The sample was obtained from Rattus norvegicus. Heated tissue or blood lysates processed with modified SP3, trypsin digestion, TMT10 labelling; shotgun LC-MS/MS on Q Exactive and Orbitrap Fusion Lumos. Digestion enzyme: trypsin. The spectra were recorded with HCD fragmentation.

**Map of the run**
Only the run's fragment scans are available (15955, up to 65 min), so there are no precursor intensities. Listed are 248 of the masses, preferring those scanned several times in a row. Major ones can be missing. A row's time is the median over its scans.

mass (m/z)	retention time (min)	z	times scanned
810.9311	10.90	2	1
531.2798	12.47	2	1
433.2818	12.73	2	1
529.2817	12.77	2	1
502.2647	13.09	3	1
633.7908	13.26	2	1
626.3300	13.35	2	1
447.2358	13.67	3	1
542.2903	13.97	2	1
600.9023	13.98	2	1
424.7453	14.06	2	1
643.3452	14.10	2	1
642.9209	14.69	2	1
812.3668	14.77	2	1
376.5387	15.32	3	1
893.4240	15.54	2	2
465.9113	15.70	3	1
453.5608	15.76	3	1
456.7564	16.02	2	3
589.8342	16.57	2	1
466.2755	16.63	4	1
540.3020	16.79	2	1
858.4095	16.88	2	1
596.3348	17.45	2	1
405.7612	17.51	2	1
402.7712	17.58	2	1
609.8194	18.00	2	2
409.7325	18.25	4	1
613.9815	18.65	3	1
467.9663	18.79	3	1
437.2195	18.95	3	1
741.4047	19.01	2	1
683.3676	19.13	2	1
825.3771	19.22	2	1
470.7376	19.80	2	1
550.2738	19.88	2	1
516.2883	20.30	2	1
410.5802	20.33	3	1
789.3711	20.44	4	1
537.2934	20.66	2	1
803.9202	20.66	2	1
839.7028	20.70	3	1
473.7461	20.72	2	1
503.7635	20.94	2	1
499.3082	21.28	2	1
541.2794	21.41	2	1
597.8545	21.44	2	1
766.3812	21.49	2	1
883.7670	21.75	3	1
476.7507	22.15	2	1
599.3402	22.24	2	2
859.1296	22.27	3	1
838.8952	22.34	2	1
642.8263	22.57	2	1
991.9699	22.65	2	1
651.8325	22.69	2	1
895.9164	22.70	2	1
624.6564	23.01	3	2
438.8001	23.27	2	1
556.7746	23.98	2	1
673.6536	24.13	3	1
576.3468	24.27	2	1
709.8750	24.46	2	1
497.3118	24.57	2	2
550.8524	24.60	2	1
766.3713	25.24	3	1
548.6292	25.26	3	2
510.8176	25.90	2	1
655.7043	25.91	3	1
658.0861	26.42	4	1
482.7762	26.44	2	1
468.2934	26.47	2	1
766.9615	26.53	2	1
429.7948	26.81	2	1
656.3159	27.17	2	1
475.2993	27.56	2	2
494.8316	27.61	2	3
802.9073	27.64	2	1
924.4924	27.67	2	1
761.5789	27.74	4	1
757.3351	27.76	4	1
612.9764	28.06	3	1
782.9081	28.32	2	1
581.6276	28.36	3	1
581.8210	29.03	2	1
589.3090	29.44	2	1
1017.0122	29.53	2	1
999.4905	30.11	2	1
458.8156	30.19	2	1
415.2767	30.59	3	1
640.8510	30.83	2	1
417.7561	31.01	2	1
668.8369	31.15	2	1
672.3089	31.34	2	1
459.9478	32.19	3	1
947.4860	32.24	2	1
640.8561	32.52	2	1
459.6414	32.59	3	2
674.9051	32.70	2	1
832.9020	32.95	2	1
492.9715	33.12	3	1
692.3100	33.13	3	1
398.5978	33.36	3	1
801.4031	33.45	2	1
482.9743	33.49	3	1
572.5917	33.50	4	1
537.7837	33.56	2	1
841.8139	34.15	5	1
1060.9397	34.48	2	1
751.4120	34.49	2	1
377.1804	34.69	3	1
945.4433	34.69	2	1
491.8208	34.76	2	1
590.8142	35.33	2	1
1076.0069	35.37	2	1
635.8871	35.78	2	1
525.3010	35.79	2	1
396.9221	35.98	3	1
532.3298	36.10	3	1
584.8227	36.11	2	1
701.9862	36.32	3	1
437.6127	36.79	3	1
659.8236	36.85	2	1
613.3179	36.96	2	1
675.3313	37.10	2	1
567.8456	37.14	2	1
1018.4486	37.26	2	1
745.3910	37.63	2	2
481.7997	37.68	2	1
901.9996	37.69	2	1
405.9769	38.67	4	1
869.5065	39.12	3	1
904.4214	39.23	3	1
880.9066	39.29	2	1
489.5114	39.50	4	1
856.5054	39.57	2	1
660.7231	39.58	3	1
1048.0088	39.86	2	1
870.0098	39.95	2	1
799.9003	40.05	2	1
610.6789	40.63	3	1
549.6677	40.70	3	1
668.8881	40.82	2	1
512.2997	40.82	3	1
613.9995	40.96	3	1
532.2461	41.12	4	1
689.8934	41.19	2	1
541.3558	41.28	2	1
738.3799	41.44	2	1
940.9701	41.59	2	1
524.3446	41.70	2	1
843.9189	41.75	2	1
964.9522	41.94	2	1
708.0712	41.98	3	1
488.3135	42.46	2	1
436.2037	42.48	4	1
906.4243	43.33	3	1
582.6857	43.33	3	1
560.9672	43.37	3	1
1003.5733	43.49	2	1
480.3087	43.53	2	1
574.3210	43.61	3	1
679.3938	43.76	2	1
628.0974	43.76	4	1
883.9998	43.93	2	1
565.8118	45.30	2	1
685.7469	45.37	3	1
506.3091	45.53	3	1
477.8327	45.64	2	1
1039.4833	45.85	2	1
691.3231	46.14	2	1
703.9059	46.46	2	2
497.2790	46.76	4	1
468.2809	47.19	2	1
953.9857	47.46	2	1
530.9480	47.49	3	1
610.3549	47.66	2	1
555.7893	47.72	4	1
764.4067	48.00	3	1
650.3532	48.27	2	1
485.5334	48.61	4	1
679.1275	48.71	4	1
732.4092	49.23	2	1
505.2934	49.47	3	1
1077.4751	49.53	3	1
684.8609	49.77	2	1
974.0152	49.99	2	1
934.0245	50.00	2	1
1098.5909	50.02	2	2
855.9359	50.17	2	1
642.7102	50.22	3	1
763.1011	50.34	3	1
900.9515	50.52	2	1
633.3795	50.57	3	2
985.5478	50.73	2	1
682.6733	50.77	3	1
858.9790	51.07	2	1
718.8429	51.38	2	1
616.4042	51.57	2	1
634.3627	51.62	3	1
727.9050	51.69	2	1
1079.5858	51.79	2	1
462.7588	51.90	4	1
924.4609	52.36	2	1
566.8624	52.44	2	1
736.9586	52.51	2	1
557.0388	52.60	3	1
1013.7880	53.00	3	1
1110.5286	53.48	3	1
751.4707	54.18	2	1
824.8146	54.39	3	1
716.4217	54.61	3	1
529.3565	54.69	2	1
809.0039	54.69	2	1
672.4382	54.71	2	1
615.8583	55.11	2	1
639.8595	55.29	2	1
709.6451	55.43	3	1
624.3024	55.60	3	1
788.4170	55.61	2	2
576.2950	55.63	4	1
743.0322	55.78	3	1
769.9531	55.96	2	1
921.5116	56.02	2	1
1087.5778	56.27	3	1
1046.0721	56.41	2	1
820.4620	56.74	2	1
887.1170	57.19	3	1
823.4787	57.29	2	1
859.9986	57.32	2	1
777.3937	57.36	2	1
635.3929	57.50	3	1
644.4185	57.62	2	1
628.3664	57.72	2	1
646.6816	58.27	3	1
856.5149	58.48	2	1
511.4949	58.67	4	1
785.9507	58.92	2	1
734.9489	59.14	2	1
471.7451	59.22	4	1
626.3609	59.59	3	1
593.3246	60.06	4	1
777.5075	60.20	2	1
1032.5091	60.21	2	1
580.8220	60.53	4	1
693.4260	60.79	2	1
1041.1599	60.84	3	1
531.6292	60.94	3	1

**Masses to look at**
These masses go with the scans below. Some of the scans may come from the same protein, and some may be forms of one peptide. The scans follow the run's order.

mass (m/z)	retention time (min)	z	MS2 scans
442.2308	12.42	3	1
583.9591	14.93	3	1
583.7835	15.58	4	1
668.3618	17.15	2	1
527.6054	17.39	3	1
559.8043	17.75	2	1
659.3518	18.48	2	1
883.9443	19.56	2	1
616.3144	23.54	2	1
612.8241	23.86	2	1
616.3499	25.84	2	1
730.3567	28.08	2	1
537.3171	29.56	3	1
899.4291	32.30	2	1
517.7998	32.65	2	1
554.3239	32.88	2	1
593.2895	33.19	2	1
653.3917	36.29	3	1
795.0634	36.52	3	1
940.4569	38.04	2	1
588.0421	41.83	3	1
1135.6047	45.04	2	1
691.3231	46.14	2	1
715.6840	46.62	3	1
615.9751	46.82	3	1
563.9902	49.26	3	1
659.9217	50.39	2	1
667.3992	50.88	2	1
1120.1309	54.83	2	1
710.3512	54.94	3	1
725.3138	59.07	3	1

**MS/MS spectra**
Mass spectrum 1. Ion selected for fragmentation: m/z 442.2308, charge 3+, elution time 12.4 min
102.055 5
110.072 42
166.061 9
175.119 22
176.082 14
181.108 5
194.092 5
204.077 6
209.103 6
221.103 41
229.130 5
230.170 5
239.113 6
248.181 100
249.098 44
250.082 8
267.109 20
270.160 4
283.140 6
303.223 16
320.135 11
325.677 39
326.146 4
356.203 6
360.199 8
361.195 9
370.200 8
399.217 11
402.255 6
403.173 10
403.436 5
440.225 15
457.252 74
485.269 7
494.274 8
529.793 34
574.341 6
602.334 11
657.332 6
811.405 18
Peptide call: (tmt)-EHATAEPGQR - probable, 95%
Labelled peaks: 175.119 (y1+), 360.199 (y3+), 457.252 (y4+), 229.130 (y4++), 657.332 (y6+), 370.200 (b5++), 440.225 (y4-NH3+), 811.405 (y8-H2O+), 325.677 (b4-H2O++), 361.195 (b5-H2O++), 283.140 (int PGQ), 102.055 (Imm-E), 110.072 (Imm-H), 230.170 (intact tag)

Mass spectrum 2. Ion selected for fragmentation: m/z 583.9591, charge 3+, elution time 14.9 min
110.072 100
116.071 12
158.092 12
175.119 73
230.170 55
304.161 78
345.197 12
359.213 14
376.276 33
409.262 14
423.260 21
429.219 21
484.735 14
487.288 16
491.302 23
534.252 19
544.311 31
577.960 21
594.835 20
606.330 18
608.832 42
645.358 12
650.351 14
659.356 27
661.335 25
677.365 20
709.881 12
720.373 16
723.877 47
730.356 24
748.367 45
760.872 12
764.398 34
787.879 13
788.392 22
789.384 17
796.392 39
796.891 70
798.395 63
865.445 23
Peptide call: (tmt)-DQTSSHTSADDK(tmt) - secure, 99%
Labelled peaks: 376.276 (y1+), 491.302 (y2+), 606.330 (y3+), 677.365 (y4+), 764.398 (y5+), 865.445 (y6+), 345.197 (b1+), 661.335 (b4+), 748.367 (b5+), 659.356 (y4-H2O+), 730.356 (b5-H2O+), 484.735 (b7-H2O++), 720.373 (a5+), 577.960 (parent-H2O+++), 110.072 (Imm-H), 230.170 (intact tag)

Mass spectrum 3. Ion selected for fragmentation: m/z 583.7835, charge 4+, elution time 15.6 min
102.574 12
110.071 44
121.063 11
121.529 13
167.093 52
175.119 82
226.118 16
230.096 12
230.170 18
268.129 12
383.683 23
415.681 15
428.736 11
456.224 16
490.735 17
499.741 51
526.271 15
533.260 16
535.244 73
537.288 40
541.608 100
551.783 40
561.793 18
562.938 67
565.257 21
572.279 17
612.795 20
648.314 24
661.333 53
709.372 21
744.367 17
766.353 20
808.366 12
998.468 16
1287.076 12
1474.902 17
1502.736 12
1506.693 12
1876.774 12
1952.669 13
Peptide call: (tmt)-AETHQDSPQAAPC(cam)TAPAGHR as its M+1 isotope - favoured, 80%
Labelled peaks: 175.119 (y1+), 537.288 (y5+), 709.372 (y7+), 456.224 (b6++), 998.468 (b7+), 499.741 (b7++), 490.735 (b7-H2O++), 226.118 (int PAG), 110.071 (Imm-H), 230.170 (intact tag)

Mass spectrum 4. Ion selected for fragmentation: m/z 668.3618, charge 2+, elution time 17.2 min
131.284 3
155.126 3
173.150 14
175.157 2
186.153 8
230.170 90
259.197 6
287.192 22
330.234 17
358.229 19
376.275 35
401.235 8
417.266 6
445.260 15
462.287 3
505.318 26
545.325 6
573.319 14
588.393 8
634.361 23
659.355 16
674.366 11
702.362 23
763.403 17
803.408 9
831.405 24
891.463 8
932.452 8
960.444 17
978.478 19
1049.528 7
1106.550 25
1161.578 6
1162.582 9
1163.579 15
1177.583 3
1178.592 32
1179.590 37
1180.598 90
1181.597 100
Peptide call: (tmt)-GASQEEEK(tmt) - secure, 99%
Labelled peaks: 376.275 (y1+), 505.318 (y2+), 634.361 (y3+), 763.403 (y4+), 891.463 (y5+), 1049.528 (y7+), 287.192 (b1+), 358.229 (b2+), 445.260 (b3+), 573.319 (b4+), 702.362 (b5+), 831.405 (b6+), 960.444 (b7+), 259.197 (a1+), 330.234 (a2+), 417.266 (a3+), 545.325 (a4+), 674.366 (a5+), 803.408 (a6+), 932.452 (a7+), 659.355 (parent-H2O++), 230.170 (intact tag)

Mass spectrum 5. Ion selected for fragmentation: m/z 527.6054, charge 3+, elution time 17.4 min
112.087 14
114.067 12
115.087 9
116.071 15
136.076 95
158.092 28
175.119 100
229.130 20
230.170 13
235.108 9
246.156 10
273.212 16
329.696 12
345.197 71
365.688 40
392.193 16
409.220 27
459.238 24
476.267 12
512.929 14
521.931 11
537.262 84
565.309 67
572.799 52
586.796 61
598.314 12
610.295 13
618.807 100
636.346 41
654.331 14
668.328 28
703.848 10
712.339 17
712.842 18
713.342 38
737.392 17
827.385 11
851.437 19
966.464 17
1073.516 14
Peptide call: (tmt)-DNRDNTAGVYAR - secure, 99%
Labelled peaks: 175.119 (y1+), 246.156 (y2+), 409.220 (y3+), 565.309 (y5+), 636.346 (y6+), 737.392 (y7+), 851.437 (y8+), 966.464 (y9+), 618.807 (y11++), 345.197 (b1+), 459.238 (b2+), 365.688 (b4++), 1073.516 (b8+), 537.262 (b8++), 586.796 (b9++), 668.328 (b10++), 703.848 (b11++), 158.092 (y1-NH3+), 229.130 (y2-NH3+), 392.193 (y3-NH3+), 610.295 (y11-NH3++), 598.314 (b3-NH3+), 713.342 (b4-NH3+), 827.385 (b5-NH3+), 521.931 (parent-NH3+++), 235.108 (int YA), 112.087 (Imm-R-NH3), 136.076 (Imm-Y), 230.170 (intact tag)

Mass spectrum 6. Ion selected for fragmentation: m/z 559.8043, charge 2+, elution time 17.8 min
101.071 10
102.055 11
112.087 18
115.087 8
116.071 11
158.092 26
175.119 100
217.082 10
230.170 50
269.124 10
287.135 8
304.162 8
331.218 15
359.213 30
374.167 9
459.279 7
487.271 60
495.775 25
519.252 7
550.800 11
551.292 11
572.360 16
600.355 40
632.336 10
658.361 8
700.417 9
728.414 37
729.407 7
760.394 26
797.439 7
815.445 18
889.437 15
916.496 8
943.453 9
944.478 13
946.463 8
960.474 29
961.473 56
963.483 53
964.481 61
Peptide call: (tmt)-EQLQSER - secure, 99%
Labelled peaks: 175.119 (y1+), 304.162 (y2+), 519.252 (y4+), 632.336 (y5+), 760.394 (y6+), 359.213 (b1+), 487.271 (b2+), 600.355 (b3+), 728.414 (b4+), 815.445 (b5+), 158.092 (y1-NH3+), 287.135 (y2-NH3+), 374.167 (y3-NH3+), 797.439 (b5-H2O+), 331.218 (a1+), 459.279 (a2+), 572.360 (a3+), 700.417 (a4+), 550.800 (parent-H2O++), 551.292 (parent-NH3++), 217.082 (int SE), 101.071 (Imm-Q), 102.055 (Imm-E), 112.087 (Imm-R-NH3), 230.170 (intact tag)

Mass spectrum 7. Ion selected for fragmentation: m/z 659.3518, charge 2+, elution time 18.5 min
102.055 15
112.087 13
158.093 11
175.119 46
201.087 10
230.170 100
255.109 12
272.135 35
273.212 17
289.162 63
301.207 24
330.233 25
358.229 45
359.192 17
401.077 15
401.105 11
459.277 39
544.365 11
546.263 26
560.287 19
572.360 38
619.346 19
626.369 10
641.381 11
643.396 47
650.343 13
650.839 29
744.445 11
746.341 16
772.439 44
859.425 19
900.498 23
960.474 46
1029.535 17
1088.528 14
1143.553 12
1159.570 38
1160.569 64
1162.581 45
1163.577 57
Peptide call: (tmt)-QTIAEQENR - secure, 99%
Labelled peaks: 175.119 (y1+), 289.162 (y2+), 546.263 (y4+), 746.341 (y6+), 859.425 (y7+), 960.474 (y8+), 358.229 (b1+), 459.277 (b2+), 572.360 (b3+), 643.396 (b4+), 772.439 (b5+), 900.498 (b6+), 1029.535 (b7+), 158.093 (y1-NH3+), 272.135 (y2-NH3+), 626.369 (b4-NH3+), 330.233 (a1+), 544.365 (a3+), 744.445 (a5+), 650.343 (parent-H2O++), 650.839 (parent-NH3++), 201.087 (int AE), 102.055 (Imm-E), 112.087 (Imm-R-NH3), 230.170 (intact tag)

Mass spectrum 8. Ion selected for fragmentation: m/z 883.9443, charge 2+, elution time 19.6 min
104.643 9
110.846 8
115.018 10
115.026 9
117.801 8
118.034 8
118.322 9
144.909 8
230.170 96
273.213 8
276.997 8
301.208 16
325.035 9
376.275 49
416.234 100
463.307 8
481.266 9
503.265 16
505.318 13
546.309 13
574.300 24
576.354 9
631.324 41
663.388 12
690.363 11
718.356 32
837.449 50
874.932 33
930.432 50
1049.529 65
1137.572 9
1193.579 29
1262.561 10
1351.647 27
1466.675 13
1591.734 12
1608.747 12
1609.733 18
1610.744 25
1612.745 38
Peptide call: (tmt)-ADSAGSPDSSSAEK(tmt) - secure, 99%
Labelled peaks: 376.275 (y1+), 505.318 (y2+), 576.354 (y3+), 663.388 (y4+), 837.449 (y6+), 1049.529 (y8+), 1193.579 (y10+), 1351.647 (y12+), 1466.675 (y13+), 301.208 (b1+), 416.234 (b2+), 503.265 (b3+), 574.300 (b4+), 631.324 (b5+), 718.356 (b6+), 930.432 (b8+), 1262.561 (b12+), 273.213 (a1+), 546.309 (a4+), 690.363 (a6+), 874.932 (parent-H2O++), 230.170 (intact tag)

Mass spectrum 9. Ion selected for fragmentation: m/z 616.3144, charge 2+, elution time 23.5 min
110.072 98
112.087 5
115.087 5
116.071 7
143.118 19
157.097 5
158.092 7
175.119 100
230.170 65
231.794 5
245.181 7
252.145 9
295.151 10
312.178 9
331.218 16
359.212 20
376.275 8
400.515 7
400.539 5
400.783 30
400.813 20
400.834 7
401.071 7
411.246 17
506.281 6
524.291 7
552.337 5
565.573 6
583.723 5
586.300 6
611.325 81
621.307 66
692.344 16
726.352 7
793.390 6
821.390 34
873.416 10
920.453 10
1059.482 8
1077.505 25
Peptide call: (tmt)-EFN(deam)AEVHR - probable, 90%
Labelled peaks: 175.119 (y1+), 312.178 (y2+), 411.246 (y3+), 611.325 (y5+), 726.352 (y6+), 873.416 (y7+), 359.212 (b1+), 506.281 (b2+), 621.307 (b3+), 692.344 (b4+), 821.390 (b5+), 920.453 (b6+), 158.092 (y1-NH3+), 295.151 (y2-NH3+), 331.218 (a1+), 793.390 (a5+), 110.072 (Imm-H), 112.087 (Imm-R-NH3), 230.170 (intact tag)

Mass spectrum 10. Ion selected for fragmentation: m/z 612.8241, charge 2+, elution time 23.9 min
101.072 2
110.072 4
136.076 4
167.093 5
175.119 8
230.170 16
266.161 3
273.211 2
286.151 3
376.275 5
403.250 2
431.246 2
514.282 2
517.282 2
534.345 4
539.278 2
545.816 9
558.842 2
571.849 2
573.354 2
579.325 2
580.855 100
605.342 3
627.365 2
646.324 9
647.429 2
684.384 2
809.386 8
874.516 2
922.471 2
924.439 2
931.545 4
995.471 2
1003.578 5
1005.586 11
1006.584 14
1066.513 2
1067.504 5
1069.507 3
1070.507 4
Peptide call: (tmt)-ASEEYIQR - secure, 99%
Labelled peaks: 175.119 (y1+), 579.325 (y4+), 924.439 (y7+), 517.282 (b3+), 646.324 (b4+), 809.386 (b5+), 922.471 (b6+), 286.151 (y2-NH3+), 273.211 (a1+), 101.072 (Imm-Q), 136.076 (Imm-Y), 230.170 (intact tag)

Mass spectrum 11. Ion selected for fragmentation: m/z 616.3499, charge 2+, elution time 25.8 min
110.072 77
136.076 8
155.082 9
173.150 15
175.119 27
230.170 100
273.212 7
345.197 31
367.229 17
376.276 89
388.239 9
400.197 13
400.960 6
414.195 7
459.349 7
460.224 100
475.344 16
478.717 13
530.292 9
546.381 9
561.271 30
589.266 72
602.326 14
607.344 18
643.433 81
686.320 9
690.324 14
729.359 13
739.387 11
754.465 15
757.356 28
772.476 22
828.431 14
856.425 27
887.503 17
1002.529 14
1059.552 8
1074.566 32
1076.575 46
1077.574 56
Peptide call: (tmt)-DDEPAVK(tmt) - secure, 99%
Labelled peaks: 376.276 (y1+), 475.344 (y2+), 546.381 (y3+), 643.433 (y4+), 772.476 (y5+), 887.503 (y6+), 345.197 (b1+), 460.224 (b2+), 589.266 (b3+), 686.320 (b4+), 757.356 (b5+), 856.425 (b6+), 754.465 (y5-H2O+), 561.271 (a3+), 729.359 (a5+), 828.431 (a6+), 607.344 (parent-H2O++), 230.170 (intact tag)

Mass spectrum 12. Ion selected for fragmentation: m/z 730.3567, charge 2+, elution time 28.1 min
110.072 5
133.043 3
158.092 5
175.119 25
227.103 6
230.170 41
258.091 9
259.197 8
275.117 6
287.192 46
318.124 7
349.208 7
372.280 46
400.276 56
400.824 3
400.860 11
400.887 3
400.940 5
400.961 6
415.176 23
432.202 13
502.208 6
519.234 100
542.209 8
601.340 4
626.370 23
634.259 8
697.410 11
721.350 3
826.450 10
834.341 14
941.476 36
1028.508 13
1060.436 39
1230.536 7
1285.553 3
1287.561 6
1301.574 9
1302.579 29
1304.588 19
Peptide call: (tmt)-GLPEAEDSPC(cam)R - secure, 99%
Labelled peaks: 175.119 (y1+), 432.202 (y3+), 519.234 (y4+), 634.259 (y5+), 834.341 (y7+), 1060.436 (y9+), 287.192 (b1+), 400.276 (b2+), 626.370 (b4+), 697.410 (b5+), 826.450 (b6+), 941.476 (b7+), 1028.508 (b8+), 158.092 (y1-NH3+), 318.124 (y2-NH3+), 415.176 (y3-NH3+), 502.208 (y4-NH3+), 259.197 (a1+), 372.280 (a2+), 721.350 (parent-H2O++), 227.103 (int PE), 258.091 (int PC(cam)), 542.209 (int PEAED), 133.043 (Imm-C(cam)), 230.170 (intact tag)

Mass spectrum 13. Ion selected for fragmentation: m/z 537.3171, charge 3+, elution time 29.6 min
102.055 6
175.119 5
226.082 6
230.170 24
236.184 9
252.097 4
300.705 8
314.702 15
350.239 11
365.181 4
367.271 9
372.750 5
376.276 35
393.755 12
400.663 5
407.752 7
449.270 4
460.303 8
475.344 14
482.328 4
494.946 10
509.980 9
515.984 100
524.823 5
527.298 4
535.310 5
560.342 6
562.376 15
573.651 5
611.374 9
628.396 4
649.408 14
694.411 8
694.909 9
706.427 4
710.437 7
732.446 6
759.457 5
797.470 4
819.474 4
Peptide call: (tmt)-RIEVSM(ox)SSVK(tmt) - secure, 99%
Labelled peaks: 376.276 (y1+), 475.344 (y2+), 562.376 (y3+), 649.408 (y4+), 628.396 (b3+), 314.702 (b3++), 407.752 (b5++), 732.446 (y5-CH4SO+), 819.474 (y6-CH4SO+), 482.328 (b2-NH3+), 611.374 (b3-NH3+), 710.437 (b4-NH3+), 797.470 (b5-NH3+), 515.984 (parent-CH4SO+++), 102.055 (Imm-E), 230.170 (intact tag)

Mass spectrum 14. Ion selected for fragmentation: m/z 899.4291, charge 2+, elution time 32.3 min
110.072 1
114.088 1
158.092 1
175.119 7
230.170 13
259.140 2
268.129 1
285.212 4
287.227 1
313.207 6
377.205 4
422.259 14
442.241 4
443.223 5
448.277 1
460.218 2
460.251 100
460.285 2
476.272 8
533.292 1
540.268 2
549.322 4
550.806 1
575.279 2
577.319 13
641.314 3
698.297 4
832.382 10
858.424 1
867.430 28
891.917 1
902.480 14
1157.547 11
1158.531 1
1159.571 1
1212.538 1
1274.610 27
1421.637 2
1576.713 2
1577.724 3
Peptide call: (tmt)-M(ox)YTPLDQEDPSTR - secure, 99%
Labelled peaks: 175.119 (y1+), 460.251 (y4+), 575.279 (y5+), 832.382 (y7+), 1157.547 (y10+), 1421.637 (y12+), 377.205 (b1+), 540.268 (b2+), 641.314 (b3+), 158.092 (y1-NH3+), 259.140 (y2-NH3+), 442.241 (y4-H2O+), 443.223 (y4-NH3+), 476.272 (b2-CH4SO+), 577.319 (b3-CH4SO+), 902.480 (b6-CH4SO+), 1274.610 (b9-CH4SO+), 867.430 (parent-CH4SO++), 698.297 (int PLDQED), 230.170 (intact tag)

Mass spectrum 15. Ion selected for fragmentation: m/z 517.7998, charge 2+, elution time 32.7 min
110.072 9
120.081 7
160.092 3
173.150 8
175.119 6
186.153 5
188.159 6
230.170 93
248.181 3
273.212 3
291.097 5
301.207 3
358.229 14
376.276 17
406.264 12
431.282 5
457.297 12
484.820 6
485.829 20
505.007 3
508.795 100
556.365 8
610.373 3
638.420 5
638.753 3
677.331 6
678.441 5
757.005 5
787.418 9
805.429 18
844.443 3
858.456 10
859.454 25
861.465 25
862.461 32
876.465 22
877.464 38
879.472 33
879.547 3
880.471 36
Peptide call: no reliable match

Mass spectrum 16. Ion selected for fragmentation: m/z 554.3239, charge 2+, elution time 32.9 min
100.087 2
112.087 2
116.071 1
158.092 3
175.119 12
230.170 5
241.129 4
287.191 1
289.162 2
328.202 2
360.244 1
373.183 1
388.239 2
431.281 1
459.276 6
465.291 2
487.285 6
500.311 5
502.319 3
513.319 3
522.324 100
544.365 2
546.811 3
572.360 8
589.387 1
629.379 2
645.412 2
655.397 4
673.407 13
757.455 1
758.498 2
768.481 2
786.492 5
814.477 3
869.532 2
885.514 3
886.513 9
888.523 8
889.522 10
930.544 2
Peptide call: (tmt)-GTALTLM(ox)R - secure, 99%
Labelled peaks: 175.119 (y1+), 287.191 (b1+), 388.239 (b2+), 459.276 (b3+), 572.360 (b4+), 673.407 (b5+), 786.492 (b6+), 158.092 (y1-NH3+), 757.455 (y7-CH4SO+), 655.397 (b5-H2O+), 768.481 (b6-H2O+), 869.532 (b7-CH4SO+), 360.244 (a2+), 431.281 (a3+), 544.365 (a4+), 645.412 (a5+), 758.498 (a6+), 522.324 (parent-CH4SO++), 112.087 (Imm-R-NH3), 230.170 (intact tag)

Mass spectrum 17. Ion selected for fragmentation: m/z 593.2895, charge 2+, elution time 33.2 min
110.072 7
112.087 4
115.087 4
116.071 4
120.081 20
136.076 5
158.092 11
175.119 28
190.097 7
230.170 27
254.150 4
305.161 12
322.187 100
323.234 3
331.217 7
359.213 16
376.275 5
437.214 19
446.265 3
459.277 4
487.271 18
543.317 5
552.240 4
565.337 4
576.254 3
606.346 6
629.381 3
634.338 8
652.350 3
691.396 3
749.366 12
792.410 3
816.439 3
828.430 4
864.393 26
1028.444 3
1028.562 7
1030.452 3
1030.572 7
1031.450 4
Peptide call: (tmt)-EQFN(deam)DFR - secure, 99%
Labelled peaks: 175.119 (y1+), 322.187 (y2+), 437.214 (y3+), 552.240 (y4+), 359.213 (b1+), 487.271 (b2+), 634.338 (b3+), 749.366 (b4+), 864.393 (b5+), 158.092 (y1-NH3+), 305.161 (y2-NH3+), 331.217 (a1+), 459.277 (a2+), 606.346 (a3+), 112.087 (Imm-R-NH3), 120.081 (Imm-F), 230.170 (intact tag)

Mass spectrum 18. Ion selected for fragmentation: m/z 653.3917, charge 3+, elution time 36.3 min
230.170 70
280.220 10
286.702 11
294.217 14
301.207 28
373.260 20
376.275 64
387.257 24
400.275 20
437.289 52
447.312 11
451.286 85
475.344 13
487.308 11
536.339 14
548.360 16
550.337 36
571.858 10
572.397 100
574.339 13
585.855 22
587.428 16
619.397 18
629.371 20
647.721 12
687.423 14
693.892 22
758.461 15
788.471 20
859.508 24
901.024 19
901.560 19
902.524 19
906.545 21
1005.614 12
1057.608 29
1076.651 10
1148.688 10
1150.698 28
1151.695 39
Peptide call: (tmt)-K(tmt)WQPTASEPVK(tmt) - secure, 99%
Labelled peaks: 376.275 (y1+), 475.344 (y2+), 572.397 (y3+), 286.702 (y3++), 788.471 (y5+), 859.508 (y6+), 1057.608 (y8+), 587.428 (b1+), 294.217 (b1++), 387.257 (b2++), 901.560 (b3+), 451.286 (b3++), 550.337 (b5++), 585.855 (b6++), 629.371 (b7++), 693.892 (b8++), 647.721 (parent-NH3+++), 230.170 (intact tag)

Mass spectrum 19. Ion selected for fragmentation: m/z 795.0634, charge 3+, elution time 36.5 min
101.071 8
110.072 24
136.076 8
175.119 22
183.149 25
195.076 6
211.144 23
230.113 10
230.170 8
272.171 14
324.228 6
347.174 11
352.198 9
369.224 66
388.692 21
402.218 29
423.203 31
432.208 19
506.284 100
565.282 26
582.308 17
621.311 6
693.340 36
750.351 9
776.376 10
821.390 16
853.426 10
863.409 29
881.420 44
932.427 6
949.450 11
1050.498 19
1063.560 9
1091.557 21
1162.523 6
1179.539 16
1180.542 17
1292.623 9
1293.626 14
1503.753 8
Peptide call: (tmt)-GDYQTSPLLETQAEDHPPR - secure, 99%
Labelled peaks: 175.119 (y1+), 272.171 (y2+), 369.224 (y3+), 506.284 (y4+), 621.311 (y5+), 750.351 (y6+), 821.390 (y7+), 949.450 (y8+), 1050.498 (y9+), 1179.539 (y10+), 1292.623 (y11+), 402.218 (b2+), 565.282 (b3+), 693.340 (b4+), 881.420 (b6+), 1091.557 (b8+), 352.198 (y3-NH3+), 932.427 (y8-NH3+), 1162.523 (y10-NH3+), 776.376 (b5-H2O+), 863.409 (b6-H2O+), 853.426 (a6+), 1063.560 (a8+), 183.149 (int PL-CO), 211.144 (int PL), 230.113 (int QT), 324.228 (int PLL), 101.071 (Imm-Q), 110.072 (Imm-H), 136.076 (Imm-Y), 230.170 (intact tag), 1180.542 (y10+ 13C)

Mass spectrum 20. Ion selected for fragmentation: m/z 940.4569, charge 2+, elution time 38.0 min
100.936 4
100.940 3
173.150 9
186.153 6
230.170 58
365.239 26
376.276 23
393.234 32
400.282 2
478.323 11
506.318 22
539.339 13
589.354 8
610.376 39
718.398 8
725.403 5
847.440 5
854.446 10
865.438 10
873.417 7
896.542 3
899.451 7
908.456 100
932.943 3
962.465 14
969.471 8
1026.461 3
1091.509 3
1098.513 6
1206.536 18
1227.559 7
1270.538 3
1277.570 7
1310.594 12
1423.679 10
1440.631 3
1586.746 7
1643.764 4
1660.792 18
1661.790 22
Peptide call: (tmt)-YLM(ox)EEDEDAYK(tmt) - secure, 99%
Labelled peaks: 376.276 (y1+), 539.339 (y2+), 610.376 (y3+), 725.403 (y4+), 854.446 (y5+), 969.471 (y6+), 1098.513 (y7+), 1227.559 (y8+), 393.234 (b1+), 506.318 (b2+), 1026.461 (b6+), 1270.538 (b8+), 1310.594 (y9-CH4SO+), 1423.679 (y10-CH4SO+), 589.354 (b3-CH4SO+), 718.398 (b4-CH4SO+), 847.440 (b5-CH4SO+), 962.465 (b6-CH4SO+), 1091.509 (b7-CH4SO+), 1206.536 (b8-CH4SO+), 1277.570 (b9-CH4SO+), 1440.631 (b10-CH4SO+), 365.239 (a1+), 478.323 (a2+), 908.456 (parent-CH4SO++), 230.170 (intact tag)

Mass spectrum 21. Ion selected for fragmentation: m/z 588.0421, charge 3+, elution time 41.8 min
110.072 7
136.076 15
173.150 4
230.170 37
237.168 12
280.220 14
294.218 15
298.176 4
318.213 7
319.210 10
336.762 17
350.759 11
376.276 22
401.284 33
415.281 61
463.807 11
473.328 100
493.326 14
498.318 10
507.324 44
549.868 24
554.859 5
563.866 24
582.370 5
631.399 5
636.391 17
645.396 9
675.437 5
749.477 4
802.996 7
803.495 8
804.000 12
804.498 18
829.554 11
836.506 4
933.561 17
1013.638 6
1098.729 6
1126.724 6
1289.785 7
Peptide call: (tmt)-K(tmt)IEPSLYPK(tmt) - secure, 99%
Labelled peaks: 376.276 (y1+), 473.328 (y2+), 237.168 (y2++), 636.391 (y3+), 749.477 (y4+), 836.506 (y5+), 933.561 (y6+), 294.218 (b1++), 350.759 (b2++), 829.554 (b3+), 415.281 (b3++), 463.807 (b4++), 1013.638 (b5+), 507.324 (b5++), 1126.724 (b6+), 563.866 (b6++), 1289.785 (b7+), 645.396 (b7++), 498.318 (b5-H2O++), 554.859 (b6-H2O++), 1098.729 (a6+), 582.370 (parent-NH3+++), 298.176 (int PSL), 136.076 (Imm-Y), 230.170 (intact tag)

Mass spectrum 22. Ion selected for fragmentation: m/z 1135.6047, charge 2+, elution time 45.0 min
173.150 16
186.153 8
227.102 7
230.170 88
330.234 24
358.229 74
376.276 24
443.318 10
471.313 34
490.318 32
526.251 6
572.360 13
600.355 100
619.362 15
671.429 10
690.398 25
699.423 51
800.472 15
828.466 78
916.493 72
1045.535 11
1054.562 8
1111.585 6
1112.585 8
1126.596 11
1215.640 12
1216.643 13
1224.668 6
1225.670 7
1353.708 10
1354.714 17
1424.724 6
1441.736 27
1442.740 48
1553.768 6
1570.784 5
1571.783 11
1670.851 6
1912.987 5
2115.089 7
Peptide call: (tmt)-QLEVEPEGLEPEAENK(tmt) as its M+1 isotope - secure, 99%
Labelled peaks: 376.276 (y1+), 490.318 (y2+), 619.362 (y3+), 690.398 (y4+), 916.493 (y6+), 1045.535 (y7+), 1215.640 (y9+), 1441.736 (y11+), 1570.784 (y12+), 358.229 (b1+), 471.313 (b2+), 600.355 (b3+), 699.423 (b4+), 828.466 (b5+), 1054.562 (b7+), 1111.585 (b8+), 1224.668 (b9+), 1353.708 (b10+), 330.234 (a1+), 443.318 (a2+), 572.360 (a3+), 671.429 (a4+), 800.472 (a5+), 1126.596 (parent-NH3++), 227.102 (int EP), 526.251 (int PEGLE), 230.170 (intact tag), 1112.585 (b8+ 13C), 1216.643 (y9+ 13C), 1225.670 (b9+ 13C), 1354.714 (b10+ 13C), 1442.740 (y11+ 13C), 1571.783 (y12+ 13C)

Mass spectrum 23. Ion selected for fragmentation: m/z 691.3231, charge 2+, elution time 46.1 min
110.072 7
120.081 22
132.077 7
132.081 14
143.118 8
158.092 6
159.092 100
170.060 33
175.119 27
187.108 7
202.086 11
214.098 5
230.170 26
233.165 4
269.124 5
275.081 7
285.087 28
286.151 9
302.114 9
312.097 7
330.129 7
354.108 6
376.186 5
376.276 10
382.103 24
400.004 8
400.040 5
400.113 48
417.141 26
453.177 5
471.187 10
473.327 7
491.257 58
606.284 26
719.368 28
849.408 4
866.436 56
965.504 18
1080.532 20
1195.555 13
Peptide call: WDDVFLDSTQR - secure, 99%
Labelled peaks: 175.119 (y1+), 491.257 (y4+), 606.284 (y5+), 719.368 (y6+), 866.436 (y7+), 965.504 (y8+), 1080.532 (y9+), 1195.555 (y10+), 302.114 (b2+), 417.141 (b3+), 158.092 (y1-NH3+), 286.151 (y2-NH3+), 849.408 (y7-NH3+), 330.129 (int DDV), 376.186 (int FLD), 120.081 (Imm-F), 159.092 (Imm-W)

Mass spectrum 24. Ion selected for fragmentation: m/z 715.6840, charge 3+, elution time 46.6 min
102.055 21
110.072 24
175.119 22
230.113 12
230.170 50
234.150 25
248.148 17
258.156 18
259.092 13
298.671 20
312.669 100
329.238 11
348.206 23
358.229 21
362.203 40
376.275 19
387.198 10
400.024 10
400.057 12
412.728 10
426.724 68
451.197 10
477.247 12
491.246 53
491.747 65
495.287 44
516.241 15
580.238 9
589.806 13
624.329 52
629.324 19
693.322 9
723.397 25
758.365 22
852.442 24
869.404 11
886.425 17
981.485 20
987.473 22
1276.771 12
Peptide call: (tmt)-QHEVEELTQELEEM(ox)R - secure, 99%
Labelled peaks: 175.119 (y1+), 451.197 (y3+), 580.238 (y4+), 693.322 (y5+), 358.229 (b1+), 495.287 (b2+), 248.148 (b2++), 624.329 (b3+), 312.669 (b3++), 723.397 (b4+), 362.203 (b4++), 852.442 (b5+), 426.724 (b5++), 981.485 (b6+), 491.246 (b6++), 258.156 (y2-CH4SO+), 387.198 (y3-CH4SO+), 516.241 (y4-CH4SO+), 629.324 (y5-CH4SO+), 758.365 (y6-CH4SO+), 886.425 (y7-CH4SO+), 987.473 (y8-CH4SO+), 230.113 (int TQ), 259.092 (int EE), 102.055 (Imm-E), 110.072 (Imm-H), 230.170 (intact tag), 491.747 (b6++ 13C)

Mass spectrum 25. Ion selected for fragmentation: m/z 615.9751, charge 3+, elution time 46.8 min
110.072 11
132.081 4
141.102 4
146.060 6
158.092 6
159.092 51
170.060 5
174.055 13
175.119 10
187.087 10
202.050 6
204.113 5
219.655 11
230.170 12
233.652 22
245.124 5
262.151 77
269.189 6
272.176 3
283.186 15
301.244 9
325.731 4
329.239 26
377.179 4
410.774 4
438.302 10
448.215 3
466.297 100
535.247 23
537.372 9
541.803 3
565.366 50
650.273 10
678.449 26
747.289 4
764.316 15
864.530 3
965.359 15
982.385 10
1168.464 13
Peptide call: (tmt)-VHVLWW(diox)NDSADSR - probable, 90%
Labelled peaks: 175.119 (y1+), 262.151 (y2+), 377.179 (y3+), 448.215 (y4+), 535.247 (y5+), 650.273 (y6+), 764.316 (y7+), 982.385 (y8+), 1168.464 (y9+), 329.239 (b1+), 466.297 (b2+), 233.652 (b2++), 565.366 (b3+), 283.186 (b3++), 678.449 (b4+), 864.530 (b5+), 541.803 (b6++), 158.092 (y1-NH3+), 245.124 (y2-NH3+), 747.289 (y7-NH3+), 965.359 (y8-NH3+), 301.244 (a1+), 438.302 (a2+), 537.372 (a3+), 110.072 (Imm-H), 159.092 (Imm-W), 230.170 (intact tag)

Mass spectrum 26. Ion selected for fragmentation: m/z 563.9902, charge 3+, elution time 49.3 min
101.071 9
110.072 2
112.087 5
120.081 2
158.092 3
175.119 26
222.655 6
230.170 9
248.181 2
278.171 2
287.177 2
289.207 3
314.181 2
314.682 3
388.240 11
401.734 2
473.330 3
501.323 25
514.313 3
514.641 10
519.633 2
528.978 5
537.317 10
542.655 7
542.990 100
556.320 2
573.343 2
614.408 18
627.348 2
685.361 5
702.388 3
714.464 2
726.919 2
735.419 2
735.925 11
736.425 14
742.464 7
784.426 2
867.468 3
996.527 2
Peptide call: (tmt)-SALLQM(ox)VEELRR - secure, 99%
Labelled peaks: 175.119 (y1+), 222.655 (y3++), 573.343 (y4+), 287.177 (y4++), 702.388 (y5+), 388.240 (b2+), 501.323 (b3+), 614.408 (b4+), 742.464 (b5+), 158.092 (y1-NH3+), 556.320 (y4-NH3+), 278.171 (y4-H2O++), 685.361 (y5-NH3+), 784.426 (y6-NH3+), 289.207 (a1+), 473.330 (a3+), 542.655 (parent-CH4SO+++), 101.071 (Imm-Q), 112.087 (Imm-R-NH3), 230.170 (intact tag)

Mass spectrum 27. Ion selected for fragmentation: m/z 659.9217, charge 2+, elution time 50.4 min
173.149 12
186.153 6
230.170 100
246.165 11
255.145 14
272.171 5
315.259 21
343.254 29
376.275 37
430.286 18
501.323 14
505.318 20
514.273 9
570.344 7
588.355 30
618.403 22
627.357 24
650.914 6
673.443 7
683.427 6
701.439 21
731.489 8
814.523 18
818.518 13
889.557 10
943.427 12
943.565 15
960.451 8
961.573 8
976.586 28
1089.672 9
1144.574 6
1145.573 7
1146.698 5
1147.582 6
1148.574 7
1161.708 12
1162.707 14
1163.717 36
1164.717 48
Peptide call: (tmt)-LSASILEK(tmt) - secure, 99%
Labelled peaks: 376.275 (y1+), 505.318 (y2+), 618.403 (y3+), 731.489 (y4+), 818.518 (y5+), 889.557 (y6+), 976.586 (y7+), 343.254 (b1+), 430.286 (b2+), 501.323 (b3+), 588.355 (b4+), 701.439 (b5+), 814.523 (b6+), 943.565 (b7+), 570.344 (b4-H2O+), 683.427 (b5-H2O+), 315.259 (a1+), 673.443 (a5+), 650.914 (parent-H2O++), 230.170 (intact tag)

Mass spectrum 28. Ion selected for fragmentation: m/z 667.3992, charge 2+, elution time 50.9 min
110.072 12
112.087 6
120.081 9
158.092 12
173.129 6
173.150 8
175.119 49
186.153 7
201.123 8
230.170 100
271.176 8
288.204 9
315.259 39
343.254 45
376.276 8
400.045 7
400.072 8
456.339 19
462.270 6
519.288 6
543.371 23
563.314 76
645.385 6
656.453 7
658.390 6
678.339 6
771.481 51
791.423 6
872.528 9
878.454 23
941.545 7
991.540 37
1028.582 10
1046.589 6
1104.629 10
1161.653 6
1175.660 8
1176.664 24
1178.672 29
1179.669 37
Peptide call: (tmt)-IISIDTSSLR - secure, 99%
Labelled peaks: 175.119 (y1+), 288.204 (y2+), 462.270 (y4+), 563.314 (y5+), 678.339 (y6+), 791.423 (y7+), 878.454 (y8+), 991.540 (y9+), 343.254 (b1+), 456.339 (b2+), 543.371 (b3+), 656.453 (b4+), 771.481 (b5+), 872.528 (b6+), 1046.589 (b8+), 158.092 (y1-NH3+), 271.176 (y2-NH3+), 941.545 (b7-H2O+), 1028.582 (b8-H2O+), 315.259 (a1+), 658.390 (parent-H2O++), 173.129 (int IS-CO), 201.123 (int IS), 112.087 (Imm-R-NH3), 230.170 (intact tag)

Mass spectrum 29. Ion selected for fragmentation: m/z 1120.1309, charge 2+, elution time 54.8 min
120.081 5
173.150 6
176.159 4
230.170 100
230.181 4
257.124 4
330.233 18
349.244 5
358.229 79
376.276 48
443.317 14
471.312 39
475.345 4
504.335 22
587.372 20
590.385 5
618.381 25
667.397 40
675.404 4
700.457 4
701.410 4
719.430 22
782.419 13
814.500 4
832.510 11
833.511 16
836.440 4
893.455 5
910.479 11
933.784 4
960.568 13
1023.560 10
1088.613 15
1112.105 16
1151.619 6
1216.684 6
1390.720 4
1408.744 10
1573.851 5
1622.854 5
Peptide call: (tmt)-QIFTLQQQLQDYQK(tmt) - secure, 99%
Labelled peaks: 376.276 (y1+), 504.335 (y2+), 667.397 (y3+), 782.419 (y4+), 910.479 (y5+), 1023.560 (y6+), 1151.619 (y7+), 358.229 (b1+), 471.312 (b2+), 618.381 (b3+), 719.430 (b4+), 832.510 (b5+), 960.568 (b6+), 1088.613 (b7+), 1216.684 (b8+), 893.455 (y5-NH3+), 1390.720 (y9-NH3+), 701.410 (b4-H2O+), 814.500 (b5-H2O+), 330.233 (a1+), 443.317 (a2+), 590.385 (a3+), 257.124 (int QQ), 120.081 (Imm-F), 230.170 (intact tag)

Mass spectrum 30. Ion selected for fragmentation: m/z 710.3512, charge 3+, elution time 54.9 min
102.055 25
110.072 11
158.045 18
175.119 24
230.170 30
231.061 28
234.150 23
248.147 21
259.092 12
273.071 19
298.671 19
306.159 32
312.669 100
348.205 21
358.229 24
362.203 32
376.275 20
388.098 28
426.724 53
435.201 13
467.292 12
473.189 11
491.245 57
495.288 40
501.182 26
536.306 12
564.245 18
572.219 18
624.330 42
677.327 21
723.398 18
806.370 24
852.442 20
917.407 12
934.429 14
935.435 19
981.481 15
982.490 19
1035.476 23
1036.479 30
Compared with scan 24, this peptide measures about 16.00 Da lighter. Shared peaks include scan 24's b3++, b4+, b4++, b5+, b5++, b6+, b6++ and y1+. Shifted by that mass: that scan's y3+ to 435.201, y4+ to 564.245, y5+ to 677.327.
Peptide call: (tmt)-QHEVEELTQELEEMR - secure, 99%
Labelled peaks: 175.119 (y1+), 306.159 (y2+), 435.201 (y3+), 564.245 (y4+), 677.327 (y5+), 806.370 (y6+), 934.429 (y7+), 1035.476 (y8+), 358.229 (b1+), 495.288 (b2+), 248.147 (b2++), 624.330 (b3+), 312.669 (b3++), 723.398 (b4+), 362.203 (b4++), 852.442 (b5+), 426.724 (b5++), 981.481 (b6+), 491.245 (b6++), 917.407 (y7-NH3+), 467.292 (a2+), 259.092 (int EE), 102.055 (Imm-E), 110.072 (Imm-H), 230.170 (intact tag), 1036.479 (y8+ 13C)

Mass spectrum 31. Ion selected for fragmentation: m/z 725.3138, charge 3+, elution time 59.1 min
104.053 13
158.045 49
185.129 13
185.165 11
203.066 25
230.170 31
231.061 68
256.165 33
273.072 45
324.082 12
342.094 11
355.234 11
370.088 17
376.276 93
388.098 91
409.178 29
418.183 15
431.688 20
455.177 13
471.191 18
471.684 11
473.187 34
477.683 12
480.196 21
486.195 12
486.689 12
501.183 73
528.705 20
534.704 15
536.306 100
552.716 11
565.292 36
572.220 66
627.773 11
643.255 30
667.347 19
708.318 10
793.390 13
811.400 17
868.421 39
Peptide call: none found

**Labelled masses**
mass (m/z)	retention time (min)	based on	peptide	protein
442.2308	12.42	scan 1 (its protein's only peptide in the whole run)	(tmt)-EHATAEPGQR	Srsf4 (rests on one peptide)
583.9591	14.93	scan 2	(tmt)-DQTSSHTSADDK(tmt)	Glyr1
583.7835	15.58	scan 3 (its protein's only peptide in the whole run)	(tmt)-AETHQDSPQAAPC(cam)TAPAGHR as its M+1 isotope (uncertain)	Efhd1, if the peptide is right (rests on one peptide)
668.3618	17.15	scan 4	(tmt)-GASQEEEK(tmt)	Scin
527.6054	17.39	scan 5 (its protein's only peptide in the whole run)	(tmt)-DNRDNTAGVYAR	Cdh11 (rests on one peptide)
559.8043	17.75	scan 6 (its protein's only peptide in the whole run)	(tmt)-EQLQSER	Cwf19l2 (rests on one peptide)
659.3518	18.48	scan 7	(tmt)-QTIAEQENR	Akap9
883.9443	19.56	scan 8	(tmt)-ADSAGSPDSSSAEK(tmt)	Akap9
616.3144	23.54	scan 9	(tmt)-EFN(deam)AEVHR	Rpl5
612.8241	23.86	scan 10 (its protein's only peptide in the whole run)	(tmt)-ASEEYIQR	Rnf168 (rests on one peptide)
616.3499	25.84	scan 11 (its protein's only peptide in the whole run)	(tmt)-DDEPAVK(tmt)	E2f7 (rests on one peptide)
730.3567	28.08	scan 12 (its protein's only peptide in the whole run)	(tmt)-GLPEAEDSPC(cam)R	Rai1 (rests on one peptide)
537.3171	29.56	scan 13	(tmt)-RIEVSM(ox)SSVK(tmt)	Lgals3bp
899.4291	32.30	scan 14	(tmt)-M(ox)YTPLDQEDPSTR	Akap9
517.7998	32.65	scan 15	unknown	-
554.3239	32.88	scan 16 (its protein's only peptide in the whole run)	(tmt)-GTALTLM(ox)R	Slc25a20 (rests on one peptide)
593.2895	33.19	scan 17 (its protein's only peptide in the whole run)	(tmt)-EQFN(deam)DFR	Rcn1 (rests on one peptide)
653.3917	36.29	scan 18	(tmt)-K(tmt)WQPTASEPVK(tmt)	Glyr1
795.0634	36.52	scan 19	(tmt)-GDYQTSPLLETQAEDHPPR	Scin
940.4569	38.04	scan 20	(tmt)-YLM(ox)EEDEDAYK(tmt)	Rpl5
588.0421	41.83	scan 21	(tmt)-K(tmt)IEPSLYPK(tmt)	Rpap3
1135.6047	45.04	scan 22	(tmt)-QLEVEPEGLEPEAENK(tmt) as its M+1 isotope	Lonp1
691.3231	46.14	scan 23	WDDVFLDSTQR	Rpap3
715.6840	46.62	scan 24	(tmt)-QHEVEELTQELEEM(ox)R	Akap9
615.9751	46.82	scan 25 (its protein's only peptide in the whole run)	(tmt)-VHVLWW(diox)NDSADSR	Nipsnap3b (rests on one peptide)
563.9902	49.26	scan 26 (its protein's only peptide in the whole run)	(tmt)-SALLQM(ox)VEELRR	Tbc1d1 (rests on one peptide)
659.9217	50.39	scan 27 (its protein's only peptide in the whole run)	(tmt)-LSASILEK(tmt)	Eef1akmt2 (rests on one peptide)
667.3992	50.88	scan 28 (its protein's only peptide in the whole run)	(tmt)-IISIDTSSLR	Ncoa1 (rests on one peptide)
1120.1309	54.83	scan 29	(tmt)-QIFTLQQQLQDYQK(tmt)	Akap9
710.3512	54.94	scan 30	(tmt)-QHEVEELTQELEEMR	Akap9
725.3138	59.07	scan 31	unknown	-

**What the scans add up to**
- Scans 2 and 18: 2 peptides of Cytokine-like nuclear factor N-PAC (Glyr1, Q5RKH0). These scans cover residues 97-108 and 200-210 of its 552 residues.
- Scans 4 and 19: 2 peptides of Scinderin (Scin, Q7TQ08). These scans cover residues 557-564 and 597-615 of its 715 residues.
- Scans 7, 8, 14, 24, 29 and 30: 5 peptides of RCG41048, isoform CRA_a (Akap9, A6K272). These scans cover residues 66-79, 155-169, 256-269, 529-537 and 773-785 of its 3834 residues.
- Scans 9 and 20: 2 peptides of Large ribosomal subunit protein uL18 (Rpl5, P09895). These scans cover residues 189-196 and 210-220 of its 297 residues.
- Scans 21 and 23: 2 peptides of RNA polymerase II-associated protein 3 (Rpap3, Q68FQ7). These scans cover residues 403-413 and 565-573 of its 659 residues.